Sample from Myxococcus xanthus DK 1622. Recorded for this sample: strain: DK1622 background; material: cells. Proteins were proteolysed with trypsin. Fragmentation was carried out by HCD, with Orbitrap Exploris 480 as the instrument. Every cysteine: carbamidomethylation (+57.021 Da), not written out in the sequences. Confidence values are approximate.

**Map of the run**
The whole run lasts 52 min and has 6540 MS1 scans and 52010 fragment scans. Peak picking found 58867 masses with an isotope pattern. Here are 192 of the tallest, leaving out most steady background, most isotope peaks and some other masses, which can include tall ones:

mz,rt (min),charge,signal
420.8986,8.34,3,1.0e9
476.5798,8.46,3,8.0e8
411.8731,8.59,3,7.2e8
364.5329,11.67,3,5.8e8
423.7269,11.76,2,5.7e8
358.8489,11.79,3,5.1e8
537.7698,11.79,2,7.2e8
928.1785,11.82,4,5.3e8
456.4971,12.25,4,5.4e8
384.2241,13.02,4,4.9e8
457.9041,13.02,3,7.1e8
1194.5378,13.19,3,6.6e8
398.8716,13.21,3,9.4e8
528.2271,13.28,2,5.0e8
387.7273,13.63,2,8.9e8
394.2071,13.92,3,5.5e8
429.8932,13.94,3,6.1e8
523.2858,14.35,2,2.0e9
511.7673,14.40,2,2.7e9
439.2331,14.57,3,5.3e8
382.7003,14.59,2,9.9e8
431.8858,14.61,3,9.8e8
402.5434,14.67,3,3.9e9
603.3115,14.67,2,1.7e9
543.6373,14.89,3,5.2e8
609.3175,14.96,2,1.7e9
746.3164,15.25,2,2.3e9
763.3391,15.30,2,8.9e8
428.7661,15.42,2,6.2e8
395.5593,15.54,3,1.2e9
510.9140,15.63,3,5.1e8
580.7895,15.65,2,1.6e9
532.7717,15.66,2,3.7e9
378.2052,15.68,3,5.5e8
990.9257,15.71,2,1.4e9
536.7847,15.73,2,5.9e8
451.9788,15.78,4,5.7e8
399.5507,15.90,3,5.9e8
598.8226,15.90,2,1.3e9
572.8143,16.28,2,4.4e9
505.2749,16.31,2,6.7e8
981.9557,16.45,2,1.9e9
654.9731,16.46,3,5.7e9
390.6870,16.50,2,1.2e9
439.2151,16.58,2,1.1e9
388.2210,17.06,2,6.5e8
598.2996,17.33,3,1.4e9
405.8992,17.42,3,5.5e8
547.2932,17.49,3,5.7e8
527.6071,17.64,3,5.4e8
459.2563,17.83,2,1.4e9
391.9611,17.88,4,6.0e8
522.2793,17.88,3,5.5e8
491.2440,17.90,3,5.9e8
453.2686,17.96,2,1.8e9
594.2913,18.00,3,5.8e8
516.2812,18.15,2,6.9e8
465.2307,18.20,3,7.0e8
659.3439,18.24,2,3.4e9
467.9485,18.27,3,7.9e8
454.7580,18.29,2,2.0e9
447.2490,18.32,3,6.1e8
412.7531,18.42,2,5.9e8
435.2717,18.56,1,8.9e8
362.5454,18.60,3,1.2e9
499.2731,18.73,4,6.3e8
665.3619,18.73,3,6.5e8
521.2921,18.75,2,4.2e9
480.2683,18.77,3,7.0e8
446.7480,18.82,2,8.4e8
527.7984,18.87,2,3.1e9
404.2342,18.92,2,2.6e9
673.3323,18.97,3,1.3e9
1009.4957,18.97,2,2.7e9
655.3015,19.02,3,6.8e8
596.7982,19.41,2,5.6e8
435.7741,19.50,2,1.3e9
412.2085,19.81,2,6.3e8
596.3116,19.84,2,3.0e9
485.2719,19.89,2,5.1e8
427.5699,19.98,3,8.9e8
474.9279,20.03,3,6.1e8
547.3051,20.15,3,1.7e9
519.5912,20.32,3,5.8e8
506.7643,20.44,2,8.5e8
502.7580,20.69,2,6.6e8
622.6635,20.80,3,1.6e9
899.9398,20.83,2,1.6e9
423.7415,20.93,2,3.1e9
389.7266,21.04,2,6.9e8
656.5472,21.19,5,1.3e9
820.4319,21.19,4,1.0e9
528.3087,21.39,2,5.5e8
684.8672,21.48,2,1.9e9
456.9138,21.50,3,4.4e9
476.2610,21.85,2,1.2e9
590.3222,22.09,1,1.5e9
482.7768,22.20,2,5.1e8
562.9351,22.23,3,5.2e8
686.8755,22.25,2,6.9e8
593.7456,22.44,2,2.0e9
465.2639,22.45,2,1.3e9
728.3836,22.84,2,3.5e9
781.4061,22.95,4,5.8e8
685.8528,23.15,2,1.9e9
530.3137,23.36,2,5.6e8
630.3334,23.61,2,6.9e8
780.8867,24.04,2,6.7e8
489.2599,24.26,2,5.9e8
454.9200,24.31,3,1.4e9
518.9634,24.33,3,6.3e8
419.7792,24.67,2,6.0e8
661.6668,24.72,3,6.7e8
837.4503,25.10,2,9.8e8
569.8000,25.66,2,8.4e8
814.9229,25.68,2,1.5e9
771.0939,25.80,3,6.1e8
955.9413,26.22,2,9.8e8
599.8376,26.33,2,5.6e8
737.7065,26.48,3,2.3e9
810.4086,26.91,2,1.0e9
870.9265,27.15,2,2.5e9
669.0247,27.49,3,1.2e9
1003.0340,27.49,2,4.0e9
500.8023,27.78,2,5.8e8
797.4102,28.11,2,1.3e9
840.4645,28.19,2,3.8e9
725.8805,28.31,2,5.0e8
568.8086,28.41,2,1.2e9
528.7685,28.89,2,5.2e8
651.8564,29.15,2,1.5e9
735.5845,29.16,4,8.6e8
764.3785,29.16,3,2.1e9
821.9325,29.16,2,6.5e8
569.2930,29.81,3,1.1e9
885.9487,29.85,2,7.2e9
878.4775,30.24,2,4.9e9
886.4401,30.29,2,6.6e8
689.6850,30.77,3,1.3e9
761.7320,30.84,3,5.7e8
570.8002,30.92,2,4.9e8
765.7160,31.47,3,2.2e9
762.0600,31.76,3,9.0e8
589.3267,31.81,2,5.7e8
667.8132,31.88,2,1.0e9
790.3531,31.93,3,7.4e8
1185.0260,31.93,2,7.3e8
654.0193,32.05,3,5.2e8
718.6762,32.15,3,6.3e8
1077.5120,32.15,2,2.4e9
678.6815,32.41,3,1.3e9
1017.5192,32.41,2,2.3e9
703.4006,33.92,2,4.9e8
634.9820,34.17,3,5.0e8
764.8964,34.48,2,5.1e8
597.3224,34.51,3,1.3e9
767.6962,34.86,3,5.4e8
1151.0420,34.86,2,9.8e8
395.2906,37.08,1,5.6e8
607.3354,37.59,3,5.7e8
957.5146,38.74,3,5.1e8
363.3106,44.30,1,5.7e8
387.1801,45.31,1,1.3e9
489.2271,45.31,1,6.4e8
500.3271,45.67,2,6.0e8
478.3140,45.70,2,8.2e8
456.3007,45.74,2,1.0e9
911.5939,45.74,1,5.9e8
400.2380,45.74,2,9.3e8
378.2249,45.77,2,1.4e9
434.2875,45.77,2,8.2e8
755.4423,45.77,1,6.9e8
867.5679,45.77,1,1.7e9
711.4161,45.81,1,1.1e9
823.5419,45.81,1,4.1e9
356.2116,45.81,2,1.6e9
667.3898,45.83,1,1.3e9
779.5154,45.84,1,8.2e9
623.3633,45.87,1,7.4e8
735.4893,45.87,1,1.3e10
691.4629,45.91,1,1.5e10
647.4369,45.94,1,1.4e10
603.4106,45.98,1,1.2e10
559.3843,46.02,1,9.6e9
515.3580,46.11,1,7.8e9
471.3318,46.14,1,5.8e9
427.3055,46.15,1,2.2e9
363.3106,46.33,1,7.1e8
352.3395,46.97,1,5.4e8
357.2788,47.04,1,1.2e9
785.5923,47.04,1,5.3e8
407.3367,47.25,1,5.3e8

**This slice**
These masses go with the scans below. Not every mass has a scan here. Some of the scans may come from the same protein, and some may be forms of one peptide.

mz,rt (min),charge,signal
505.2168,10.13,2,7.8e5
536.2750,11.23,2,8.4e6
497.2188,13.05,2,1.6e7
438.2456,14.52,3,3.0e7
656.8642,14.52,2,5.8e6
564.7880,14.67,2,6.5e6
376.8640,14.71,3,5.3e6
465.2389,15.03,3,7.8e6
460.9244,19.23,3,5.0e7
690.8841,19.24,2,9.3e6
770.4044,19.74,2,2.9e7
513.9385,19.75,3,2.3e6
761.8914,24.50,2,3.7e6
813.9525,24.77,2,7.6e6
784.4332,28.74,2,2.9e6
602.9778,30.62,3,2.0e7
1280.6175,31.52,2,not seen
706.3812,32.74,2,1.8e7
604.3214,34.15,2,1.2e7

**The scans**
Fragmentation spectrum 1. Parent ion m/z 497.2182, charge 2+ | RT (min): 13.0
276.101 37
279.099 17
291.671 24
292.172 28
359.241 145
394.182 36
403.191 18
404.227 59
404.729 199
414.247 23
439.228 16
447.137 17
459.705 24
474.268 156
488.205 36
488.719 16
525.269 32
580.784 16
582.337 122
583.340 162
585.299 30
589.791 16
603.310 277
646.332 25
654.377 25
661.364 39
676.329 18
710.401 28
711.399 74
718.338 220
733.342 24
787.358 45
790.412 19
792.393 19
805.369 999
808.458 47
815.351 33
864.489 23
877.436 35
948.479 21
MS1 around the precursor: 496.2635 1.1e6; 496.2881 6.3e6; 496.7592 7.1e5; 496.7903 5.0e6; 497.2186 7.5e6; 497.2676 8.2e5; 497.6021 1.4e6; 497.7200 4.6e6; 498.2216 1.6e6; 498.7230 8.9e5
Identified fragments:
b3: 276.101
y3: 359.241
y7-H2O++: 394.182
y7++: 403.191
internal-SDED: 447.137
y8-H2O++: 459.705
y4: 474.268
y5-H2O: 585.299
y5: 603.310
y6: 718.338
y7-H2O: 787.358
y7: 805.369
Ranking: {"GMSDEDLAR": "almost certain"}
Source protein: RNA methyltransferase, TrmH family (MXAN_2082, Q1DAL2)
Probably co-isolated: VVIETASEGSDVKR/3 at m/z 497.27, with y6 661.364, y7 790.412, y8 877.436, y9 948.479

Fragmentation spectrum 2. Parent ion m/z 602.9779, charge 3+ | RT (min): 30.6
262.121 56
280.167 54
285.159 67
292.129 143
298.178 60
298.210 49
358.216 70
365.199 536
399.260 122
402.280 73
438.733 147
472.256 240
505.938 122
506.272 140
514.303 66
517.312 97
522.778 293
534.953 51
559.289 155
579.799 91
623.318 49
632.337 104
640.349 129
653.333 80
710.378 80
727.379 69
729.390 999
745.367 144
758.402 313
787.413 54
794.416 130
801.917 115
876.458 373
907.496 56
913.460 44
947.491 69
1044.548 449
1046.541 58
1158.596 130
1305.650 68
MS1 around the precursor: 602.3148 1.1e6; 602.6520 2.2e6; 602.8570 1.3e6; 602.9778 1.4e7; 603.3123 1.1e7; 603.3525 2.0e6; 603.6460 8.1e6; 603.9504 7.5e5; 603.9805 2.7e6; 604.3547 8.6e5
Identified fragments:
internal-FN: 262.121
internal-SPL-H2O: 280.167
b3: 292.129
internal-SPL: 298.178
y6++: 365.199
y3: 402.280
y7++: 438.733
internal-PLFN: 472.256
y13+++: 505.938
y13+++ 13C: 506.272
y4: 517.312
y9++: 522.778
y10++: 579.799
y5: 632.337
internal-PLFNPA: 640.349
y11++: 653.333
y6: 729.390
b7-H2O: 745.367
y13++: 758.402
y14++: 801.917
y7: 876.458
b9-H2O: 913.460
y8: 947.491
y9: 1044.548
y10: 1158.596
y11: 1305.650
Ranking: {"GFSPLFNPAFPDDVKR": "almost certain"}
Source protein: Glutathione S-transferase (gst, Q1CZB6)

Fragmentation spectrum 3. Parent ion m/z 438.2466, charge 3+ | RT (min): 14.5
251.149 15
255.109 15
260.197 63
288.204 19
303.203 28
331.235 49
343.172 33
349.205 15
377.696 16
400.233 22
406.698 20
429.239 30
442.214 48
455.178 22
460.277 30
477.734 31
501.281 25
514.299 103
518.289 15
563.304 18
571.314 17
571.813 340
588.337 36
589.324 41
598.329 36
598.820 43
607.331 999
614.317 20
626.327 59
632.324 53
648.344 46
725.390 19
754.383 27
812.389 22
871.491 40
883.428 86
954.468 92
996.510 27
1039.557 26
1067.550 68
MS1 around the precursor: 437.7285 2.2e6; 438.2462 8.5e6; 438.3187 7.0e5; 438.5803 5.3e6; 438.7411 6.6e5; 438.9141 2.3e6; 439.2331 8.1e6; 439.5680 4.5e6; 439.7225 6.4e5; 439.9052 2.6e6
Identified fragments:
y2: 260.197
y3: 331.235
internal-ADR: 343.172
y4: 460.277
y9++: 514.299
y10-NH3++: 563.304
y5-NH3: 571.314
y10++: 571.813
y5: 588.337
y11-H2O++: 598.329
y11-NH3++: 598.820
y11++: 607.331
b6: 626.327
b7: 725.390
y8: 871.491
Ranking: {"VADRPSVQEALK": "almost certain"}
Source protein: Glutathione S-transferase (gst, Q1CZB6)

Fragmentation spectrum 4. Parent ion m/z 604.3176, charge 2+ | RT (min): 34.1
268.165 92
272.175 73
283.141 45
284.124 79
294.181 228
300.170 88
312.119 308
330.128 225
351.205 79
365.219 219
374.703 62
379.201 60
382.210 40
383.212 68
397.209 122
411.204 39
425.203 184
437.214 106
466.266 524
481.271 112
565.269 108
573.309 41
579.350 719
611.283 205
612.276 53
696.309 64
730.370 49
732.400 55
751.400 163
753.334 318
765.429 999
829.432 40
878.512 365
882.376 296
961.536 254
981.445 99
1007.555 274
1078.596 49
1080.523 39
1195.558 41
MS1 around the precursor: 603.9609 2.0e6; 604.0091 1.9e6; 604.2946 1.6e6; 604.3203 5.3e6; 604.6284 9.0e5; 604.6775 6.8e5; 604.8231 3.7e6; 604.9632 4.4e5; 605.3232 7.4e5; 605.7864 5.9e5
Identified fragments:
internal-LW-CO: 272.175
y2: 294.181
internal-LW: 300.170
b3-H2O: 312.119
b3: 330.128
y3: 365.219
y6-NH3++: 374.703
b4-H2O: 425.203
y4: 466.266
y5: 579.350
b5-H2O: 611.283
y6: 765.429
y7: 878.512
y8: 1007.555
y9: 1078.596
Ranking: {"EAELWLTAFK": "highly likely"}
Source protein: RNA methyltransferase, TrmH family (MXAN_2082, Q1DAL2)
Probably co-isolated: GLETTLDVVEGMQFDR/3 at m/z 603.96, with y3 437.214, y4 565.269, y5 696.309, y6 753.334, b8 829.432, y7 882.376, y8 981.445

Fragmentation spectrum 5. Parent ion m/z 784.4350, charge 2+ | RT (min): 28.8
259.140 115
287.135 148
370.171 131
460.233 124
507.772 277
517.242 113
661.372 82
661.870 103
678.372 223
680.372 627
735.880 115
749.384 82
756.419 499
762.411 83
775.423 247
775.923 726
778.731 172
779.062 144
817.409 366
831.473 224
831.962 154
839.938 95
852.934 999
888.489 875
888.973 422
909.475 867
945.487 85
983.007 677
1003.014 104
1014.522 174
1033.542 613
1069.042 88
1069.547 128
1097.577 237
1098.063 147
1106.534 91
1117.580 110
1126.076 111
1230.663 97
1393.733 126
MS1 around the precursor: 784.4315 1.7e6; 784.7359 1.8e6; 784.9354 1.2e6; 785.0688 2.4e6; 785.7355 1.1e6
Identified fragments:
y6: 680.372
b7-NH3: 756.419
parent-H2O++: 775.423
parent-NH3++: 775.923
b8: 888.489
b11: 1117.580
b12: 1230.663
b13: 1393.733
Ranking: {"RLGFSLVDTGAIYR": "highly likely"}
Source protein: Cytidylate kinase (cmk, Q1D557)

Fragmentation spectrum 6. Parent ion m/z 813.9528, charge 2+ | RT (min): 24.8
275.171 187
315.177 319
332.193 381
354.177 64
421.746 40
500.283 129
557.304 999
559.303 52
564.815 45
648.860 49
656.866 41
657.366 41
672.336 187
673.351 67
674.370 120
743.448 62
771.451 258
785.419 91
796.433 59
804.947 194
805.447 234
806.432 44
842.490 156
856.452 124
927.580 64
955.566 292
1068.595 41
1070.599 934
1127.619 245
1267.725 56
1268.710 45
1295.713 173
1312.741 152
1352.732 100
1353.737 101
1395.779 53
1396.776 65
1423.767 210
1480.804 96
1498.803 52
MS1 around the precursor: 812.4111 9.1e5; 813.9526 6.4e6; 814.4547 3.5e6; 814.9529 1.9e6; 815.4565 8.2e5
Identified fragments:
y3: 275.171
b3: 315.177
y4: 332.193
internal-PAGAG: 354.177
b8++: 421.746
y6: 500.283
y7: 557.304
b5: 559.303
y14++: 656.866
y14++ 13C: 657.366
y8: 672.336
b7: 771.451
y9: 785.419
parent-H2O++: 804.947
parent-H2O++ 13C: 805.447
b8: 842.490
y10: 856.452
a9: 927.580
b9: 955.566
y12: 1068.595
b10: 1070.599
b11: 1127.619
b13: 1295.713
b14: 1352.732
b14 13C: 1353.737
a15: 1395.779
a15 13C: 1396.776
b15: 1423.767
Ranking: {"SARPFIVAIDGPAGAGK": "almost certain"}
Source protein: Cytidylate kinase (cmk, Q1D557)

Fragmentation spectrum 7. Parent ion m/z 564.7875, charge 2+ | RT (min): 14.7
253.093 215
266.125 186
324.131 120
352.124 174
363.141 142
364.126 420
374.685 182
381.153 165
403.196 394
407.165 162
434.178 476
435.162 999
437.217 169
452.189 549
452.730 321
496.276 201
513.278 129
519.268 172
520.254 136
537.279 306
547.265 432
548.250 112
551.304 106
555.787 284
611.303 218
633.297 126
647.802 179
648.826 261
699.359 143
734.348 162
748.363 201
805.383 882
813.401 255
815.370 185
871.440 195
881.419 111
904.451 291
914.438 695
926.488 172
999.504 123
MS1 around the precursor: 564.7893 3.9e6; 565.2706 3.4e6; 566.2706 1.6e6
Identified fragments:
y5: 513.278
parent-H2O++: 555.787
y6: 699.359
y7: 813.401
y8: 926.488
Ranking: {"TTLNWAGHTK": "highly likely"}
Source protein: Glutathione S-transferase (gst, Q1CZB6)

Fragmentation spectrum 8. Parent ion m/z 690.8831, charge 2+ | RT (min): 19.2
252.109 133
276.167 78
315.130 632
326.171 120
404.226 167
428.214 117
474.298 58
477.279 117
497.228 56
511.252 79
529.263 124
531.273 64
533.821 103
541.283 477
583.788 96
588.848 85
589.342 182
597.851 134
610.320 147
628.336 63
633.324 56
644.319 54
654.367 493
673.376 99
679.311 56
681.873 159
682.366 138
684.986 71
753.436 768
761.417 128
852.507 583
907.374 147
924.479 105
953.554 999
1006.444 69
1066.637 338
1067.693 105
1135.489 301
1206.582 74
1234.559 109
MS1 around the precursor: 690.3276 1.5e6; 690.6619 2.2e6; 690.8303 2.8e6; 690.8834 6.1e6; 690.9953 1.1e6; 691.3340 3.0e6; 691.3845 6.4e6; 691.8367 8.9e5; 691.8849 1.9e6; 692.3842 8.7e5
Identified fragments:
y2: 276.167
b3: 315.130
y3: 404.226
b4: 428.214
y8++: 477.279
b5-H2O: 511.252
b5: 529.263
y9++: 533.821
y4: 541.283
y10-H2O++: 588.848
y10-NH3++: 589.342
y10++: 597.851
b6-H2O: 610.320
b6: 628.336
y5: 654.367
parent-H2O++: 681.873
parent-NH3++: 682.366
y6: 753.436
y7: 852.507
y8: 953.554
y9: 1066.637
Ranking: {"GEQLTVVLHQTR": "almost certain"}
Source protein: RNA methyltransferase, TrmH family (MXAN_2082, Q1DAL2)

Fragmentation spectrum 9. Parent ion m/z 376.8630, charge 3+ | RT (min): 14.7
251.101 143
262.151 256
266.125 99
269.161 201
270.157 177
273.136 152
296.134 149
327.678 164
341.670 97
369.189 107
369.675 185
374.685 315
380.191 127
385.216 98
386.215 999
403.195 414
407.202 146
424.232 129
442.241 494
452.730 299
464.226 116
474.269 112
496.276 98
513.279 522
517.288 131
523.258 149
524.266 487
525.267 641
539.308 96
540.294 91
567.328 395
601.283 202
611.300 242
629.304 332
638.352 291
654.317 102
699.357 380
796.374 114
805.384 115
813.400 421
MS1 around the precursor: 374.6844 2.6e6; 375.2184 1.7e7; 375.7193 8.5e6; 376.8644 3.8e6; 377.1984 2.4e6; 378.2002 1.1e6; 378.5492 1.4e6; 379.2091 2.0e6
Same neutral mass as scan 7, in a different charge state and at about the same time. Shared peaks include that scan's y5, y6 and y7.
Identified fragments:
internal-AGH: 266.125
internal-GHT: 296.134
y6-NH3++: 341.670
y3: 385.216
y7++: 407.202
y4-H2O: 424.232
y4: 442.241
y5: 513.279
y6: 699.357
y7-NH3: 796.374
y7: 813.400
Ranking: {"TTLNWAGHTK": "almost certain"}
Source protein: Glutathione S-transferase (gst, Q1CZB6)

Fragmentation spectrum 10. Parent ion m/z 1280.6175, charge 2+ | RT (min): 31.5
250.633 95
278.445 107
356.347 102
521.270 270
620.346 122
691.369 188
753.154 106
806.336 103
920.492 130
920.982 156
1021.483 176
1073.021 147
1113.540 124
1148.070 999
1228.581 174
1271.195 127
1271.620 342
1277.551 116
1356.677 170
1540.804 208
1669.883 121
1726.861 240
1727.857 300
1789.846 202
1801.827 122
Identified fragments:
y5: 521.270
y6: 620.346
y7: 691.369
y17++: 920.492
y19++: 1021.483
y10: 1113.540
y11: 1228.581
parent-NH3++: 1271.620
y12: 1356.677
y14: 1540.804
y16: 1726.861
y16 13C: 1727.857
Ranking: {"GMEVTSDLGEALKDCVYAVGTTSR picked at isotope +1": "highly likely"}
Source protein: RNA methyltransferase, TrmH family (MXAN_2082, Q1DAL2)

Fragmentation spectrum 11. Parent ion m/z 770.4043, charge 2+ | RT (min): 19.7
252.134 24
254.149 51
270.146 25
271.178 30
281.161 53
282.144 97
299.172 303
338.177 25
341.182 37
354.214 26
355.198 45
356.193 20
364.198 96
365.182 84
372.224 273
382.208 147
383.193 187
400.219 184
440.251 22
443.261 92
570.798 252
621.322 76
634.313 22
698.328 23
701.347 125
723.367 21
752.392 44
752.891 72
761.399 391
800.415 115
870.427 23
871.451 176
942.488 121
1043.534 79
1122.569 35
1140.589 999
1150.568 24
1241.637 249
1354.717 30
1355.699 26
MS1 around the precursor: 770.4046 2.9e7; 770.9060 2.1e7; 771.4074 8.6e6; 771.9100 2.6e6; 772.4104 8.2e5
Identified fragments:
internal-PTA-H2O: 252.134
internal-PTA: 270.146
a3: 271.178
b3-H2O: 281.161
b3-NH3: 282.144
b3: 299.172
internal-PTAA: 341.182
y4-H2O: 354.214
y4-NH3: 355.198
y4: 372.224
b4-H2O: 382.208
b4-NH3: 383.193
b4: 400.219
internal-PTAAV: 440.251
y5: 443.261
y12++: 570.798
y13++: 621.322
y7: 701.347
b8-NH3: 723.367
parent-H2O++: 761.399
y8: 800.415
y9: 871.451
y10: 942.488
y11: 1043.534
y12-H2O: 1122.569
y12: 1140.589
b12-H2O: 1150.568
y13: 1241.637
y14: 1354.717
Ranking: {"QGLTPTAAVEEAPGAK": "almost certain"}
Source protein: RNA methyltransferase, TrmH family (MXAN_2082, Q1DAL2)

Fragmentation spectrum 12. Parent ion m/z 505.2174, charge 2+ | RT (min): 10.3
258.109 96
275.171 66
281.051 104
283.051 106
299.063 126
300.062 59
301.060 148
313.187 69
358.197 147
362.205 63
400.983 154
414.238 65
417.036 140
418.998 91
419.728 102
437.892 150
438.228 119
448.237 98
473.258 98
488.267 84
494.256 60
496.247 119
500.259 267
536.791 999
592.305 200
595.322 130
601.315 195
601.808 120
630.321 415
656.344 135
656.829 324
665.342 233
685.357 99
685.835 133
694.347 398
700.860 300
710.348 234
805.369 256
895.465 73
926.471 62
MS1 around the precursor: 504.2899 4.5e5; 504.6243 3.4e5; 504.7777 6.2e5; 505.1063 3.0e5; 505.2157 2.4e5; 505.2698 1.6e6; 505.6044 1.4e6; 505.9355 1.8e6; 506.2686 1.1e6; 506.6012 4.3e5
Identified fragments:
y7: 805.369
Ranking: {"GM(ox)SDEDLAR": "about even"}
Source protein: RNA methyltransferase, TrmH family (MXAN_2082, Q1DAL2), if the peptide is right

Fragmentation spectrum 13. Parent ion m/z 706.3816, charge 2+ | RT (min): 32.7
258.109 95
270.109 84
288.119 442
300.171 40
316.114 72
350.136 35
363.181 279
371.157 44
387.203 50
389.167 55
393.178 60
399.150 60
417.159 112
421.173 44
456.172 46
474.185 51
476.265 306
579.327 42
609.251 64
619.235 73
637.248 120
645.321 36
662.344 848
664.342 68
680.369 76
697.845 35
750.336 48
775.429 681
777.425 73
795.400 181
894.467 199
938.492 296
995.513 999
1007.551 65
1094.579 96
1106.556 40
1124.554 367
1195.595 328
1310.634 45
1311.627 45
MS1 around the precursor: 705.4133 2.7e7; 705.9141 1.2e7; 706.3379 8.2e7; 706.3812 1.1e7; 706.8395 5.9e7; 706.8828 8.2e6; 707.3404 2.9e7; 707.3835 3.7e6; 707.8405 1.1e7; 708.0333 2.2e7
Identified fragments:
b3-H2O: 300.171
b4-H2O: 387.203
y5: 579.327
y6: 680.369
y7: 795.400
y8: 894.467
y9: 1007.551
y10: 1094.579
Ranking: {"LGFSLVDTGAIYR": "highly likely"}
Source protein: Cytidylate kinase (cmk, Q1D557)
Probably co-isolated: TDAEGYIWLMGR/2 at m/z 706.34, with b3 288.119, y3 363.181, b4 417.159, b5 474.185, y4 476.265, b6 637.248, y5 662.344, y6 775.429, y7 938.492, y8 995.513, y9 1124.554, y10 1195.595

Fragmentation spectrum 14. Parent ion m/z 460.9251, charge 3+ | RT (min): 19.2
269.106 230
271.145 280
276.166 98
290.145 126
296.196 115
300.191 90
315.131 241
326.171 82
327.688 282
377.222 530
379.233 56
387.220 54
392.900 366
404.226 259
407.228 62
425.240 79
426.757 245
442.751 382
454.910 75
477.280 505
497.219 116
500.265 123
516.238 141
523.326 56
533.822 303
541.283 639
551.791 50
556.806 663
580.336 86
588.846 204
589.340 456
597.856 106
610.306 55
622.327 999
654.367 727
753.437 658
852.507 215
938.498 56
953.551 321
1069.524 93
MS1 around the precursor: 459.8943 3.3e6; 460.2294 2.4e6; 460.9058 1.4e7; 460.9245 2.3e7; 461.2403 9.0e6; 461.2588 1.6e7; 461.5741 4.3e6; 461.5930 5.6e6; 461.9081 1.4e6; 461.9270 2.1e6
The same neutral mass as scan 8, in a different charge state and at about the same time. Recurring here: that scan's y4, y5, y6, y7, y8, y8++, y9++ and y10++.
Identified fragments:
y4++: 271.145
y2: 276.166
internal-TVV: 300.191
b3: 315.131
y5++: 327.688
y6++: 377.222
y3: 404.226
y7++: 426.757
y8++: 477.280
y9++: 533.822
y4: 541.283
y10-H2O++: 588.846
y10-NH3++: 589.340
y10++: 597.856
y5: 654.367
y6: 753.437
y7: 852.507
y8: 953.551
Ranking: {"GEQLTVVLHQTR": "almost certain"}
Source protein: RNA methyltransferase, TrmH family (MXAN_2082, Q1DAL2)

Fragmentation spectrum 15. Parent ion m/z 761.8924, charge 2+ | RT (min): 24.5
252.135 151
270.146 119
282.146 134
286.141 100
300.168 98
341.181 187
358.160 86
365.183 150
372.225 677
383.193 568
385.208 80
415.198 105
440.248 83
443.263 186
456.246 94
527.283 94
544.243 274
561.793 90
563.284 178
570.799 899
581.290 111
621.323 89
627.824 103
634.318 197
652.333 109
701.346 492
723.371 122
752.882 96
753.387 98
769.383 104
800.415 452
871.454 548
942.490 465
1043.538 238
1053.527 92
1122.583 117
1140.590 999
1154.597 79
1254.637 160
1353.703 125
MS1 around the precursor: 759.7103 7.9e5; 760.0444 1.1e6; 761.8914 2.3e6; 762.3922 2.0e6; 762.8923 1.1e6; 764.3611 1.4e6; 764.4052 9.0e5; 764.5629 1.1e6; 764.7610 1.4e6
Relative to scan 11, this peptide measures about 17.02 Da lighter. Recurring here: scan 11's y7, y8, y9, y10, y11, y12, y12++ and y13++. Moved by the same mass: scan 11's b3 to 282.146, b4 to 383.193.
Identified fragments:
internal-PTA-H2O: 252.135
internal-PTA: 270.146
b3: 282.146
internal-PTAA: 341.181
internal-VEE: 358.160
b4-H2O: 365.183
y4: 372.225
b4: 383.193
internal-PTAAV: 440.248
y5: 443.263
y12-H2O++: 561.793
b6-H2O: 563.284
y12++: 570.799
b6: 581.290
y13++: 621.323
b7-H2O: 634.318
b7: 652.333
y7: 701.346
b8: 723.371
parent-H2O++: 752.882
parent-H2O++ 13C: 753.387
y8: 800.415
y9: 871.454
y10: 942.490
y11: 1043.538
y12-H2O: 1122.583
y12: 1140.590
Ranking: {"(pyro)-QGLTPTAAVEEAPGAK": "almost certain"}
Source protein: RNA methyltransferase, TrmH family (MXAN_2082, Q1DAL2)

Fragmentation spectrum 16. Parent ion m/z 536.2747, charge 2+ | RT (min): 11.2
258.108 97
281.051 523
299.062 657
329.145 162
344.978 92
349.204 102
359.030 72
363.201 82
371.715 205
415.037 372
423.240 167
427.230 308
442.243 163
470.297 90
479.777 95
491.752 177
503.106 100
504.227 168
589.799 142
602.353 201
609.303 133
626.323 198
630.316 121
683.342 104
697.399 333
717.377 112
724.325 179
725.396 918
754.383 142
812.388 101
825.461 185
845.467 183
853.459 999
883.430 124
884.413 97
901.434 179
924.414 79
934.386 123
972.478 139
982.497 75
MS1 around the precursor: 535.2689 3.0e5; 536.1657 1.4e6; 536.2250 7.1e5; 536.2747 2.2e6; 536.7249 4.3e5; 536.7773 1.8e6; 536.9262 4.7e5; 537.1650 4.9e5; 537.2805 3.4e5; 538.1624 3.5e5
Relative to scan 3, this peptide measures about 241.18 Da lighter. Recurring here: that scan's b6 and b7. Moved by the same mass: scan 3's y8 to 630.316 (y6 here).
Identified fragments:
internal-QE: 258.108
y3-H2O: 329.145
b7++: 363.201
b8++: 427.230
b4: 442.243
b9++: 491.752
b6-NH3: 609.303
b6: 626.323
y6: 630.316
a7: 697.399
b7: 725.396
a8: 825.461
b8: 853.459
y8-H2O: 883.430
y8-NH3: 884.413
y8: 901.434
y9: 972.478
b9: 982.497
Ranking: {"VADRPSVQEA": "almost certain"}
Source protein: Glutathione S-transferase (gst, Q1CZB6)

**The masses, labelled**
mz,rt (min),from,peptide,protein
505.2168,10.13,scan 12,GM(ox)SDEDLAR (uncertain),"RNA methyltransferase, TrmH family (Q1DAL2), if the peptide is right"
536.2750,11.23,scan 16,VADRPSVQEA,gst
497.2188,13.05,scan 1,GMSDEDLAR,"RNA methyltransferase, TrmH family (Q1DAL2)"
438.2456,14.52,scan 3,VADRPSVQEALK,gst
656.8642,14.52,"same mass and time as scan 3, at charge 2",VADRPSVQEALK,gst
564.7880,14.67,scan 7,TTLNWAGHTK,gst
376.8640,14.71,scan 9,TTLNWAGHTK,gst
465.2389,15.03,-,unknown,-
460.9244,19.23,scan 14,GEQLTVVLHQTR,"RNA methyltransferase, TrmH family (Q1DAL2)"
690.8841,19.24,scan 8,GEQLTVVLHQTR,"RNA methyltransferase, TrmH family (Q1DAL2)"
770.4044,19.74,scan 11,QGLTPTAAVEEAPGAK,"RNA methyltransferase, TrmH family (Q1DAL2)"
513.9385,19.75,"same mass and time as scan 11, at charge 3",QGLTPTAAVEEAPGAK,"RNA methyltransferase, TrmH family (Q1DAL2)"
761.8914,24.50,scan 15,(pyro)-QGLTPTAAVEEAPGAK,"RNA methyltransferase, TrmH family (Q1DAL2)"
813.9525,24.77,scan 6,SARPFIVAIDGPAGAGK,cmk
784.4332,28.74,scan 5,RLGFSLVDTGAIYR,cmk
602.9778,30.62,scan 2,GFSPLFNPAFPDDVKR,gst
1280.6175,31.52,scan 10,GMEVTSDLGEALKDCVYAVGTTSR picked at isotope +1,"RNA methyltransferase, TrmH family (Q1DAL2)"
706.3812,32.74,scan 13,LGFSLVDTGAIYR,cmk
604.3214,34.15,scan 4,EAELWLTAFK,"RNA methyltransferase, TrmH family (Q1DAL2)"

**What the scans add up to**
- Scans 1, 4, 8, 10, 11, 14 and 15: 5 peptides of RNA methyltransferase, TrmH family (MXAN_2082, Q1DAL2). These scans cover residues 4-15, 61-84, 121-129, 161-176 and 222-231 of its 243 residues. Scan 12 may belong here too.
- Scans 2, 3, 7, 9 and 16: 4 peptides of Glutathione S-transferase (gst, Q1CZB6). These scans cover residues 108-123, 160-169 and 185-196 of its 202 residues.
- Scans 5, 6 and 13: 3 peptides of Cytidylate kinase (cmk, Q1D557). These scans cover residues 2-18 and 28-41 of its 230 residues.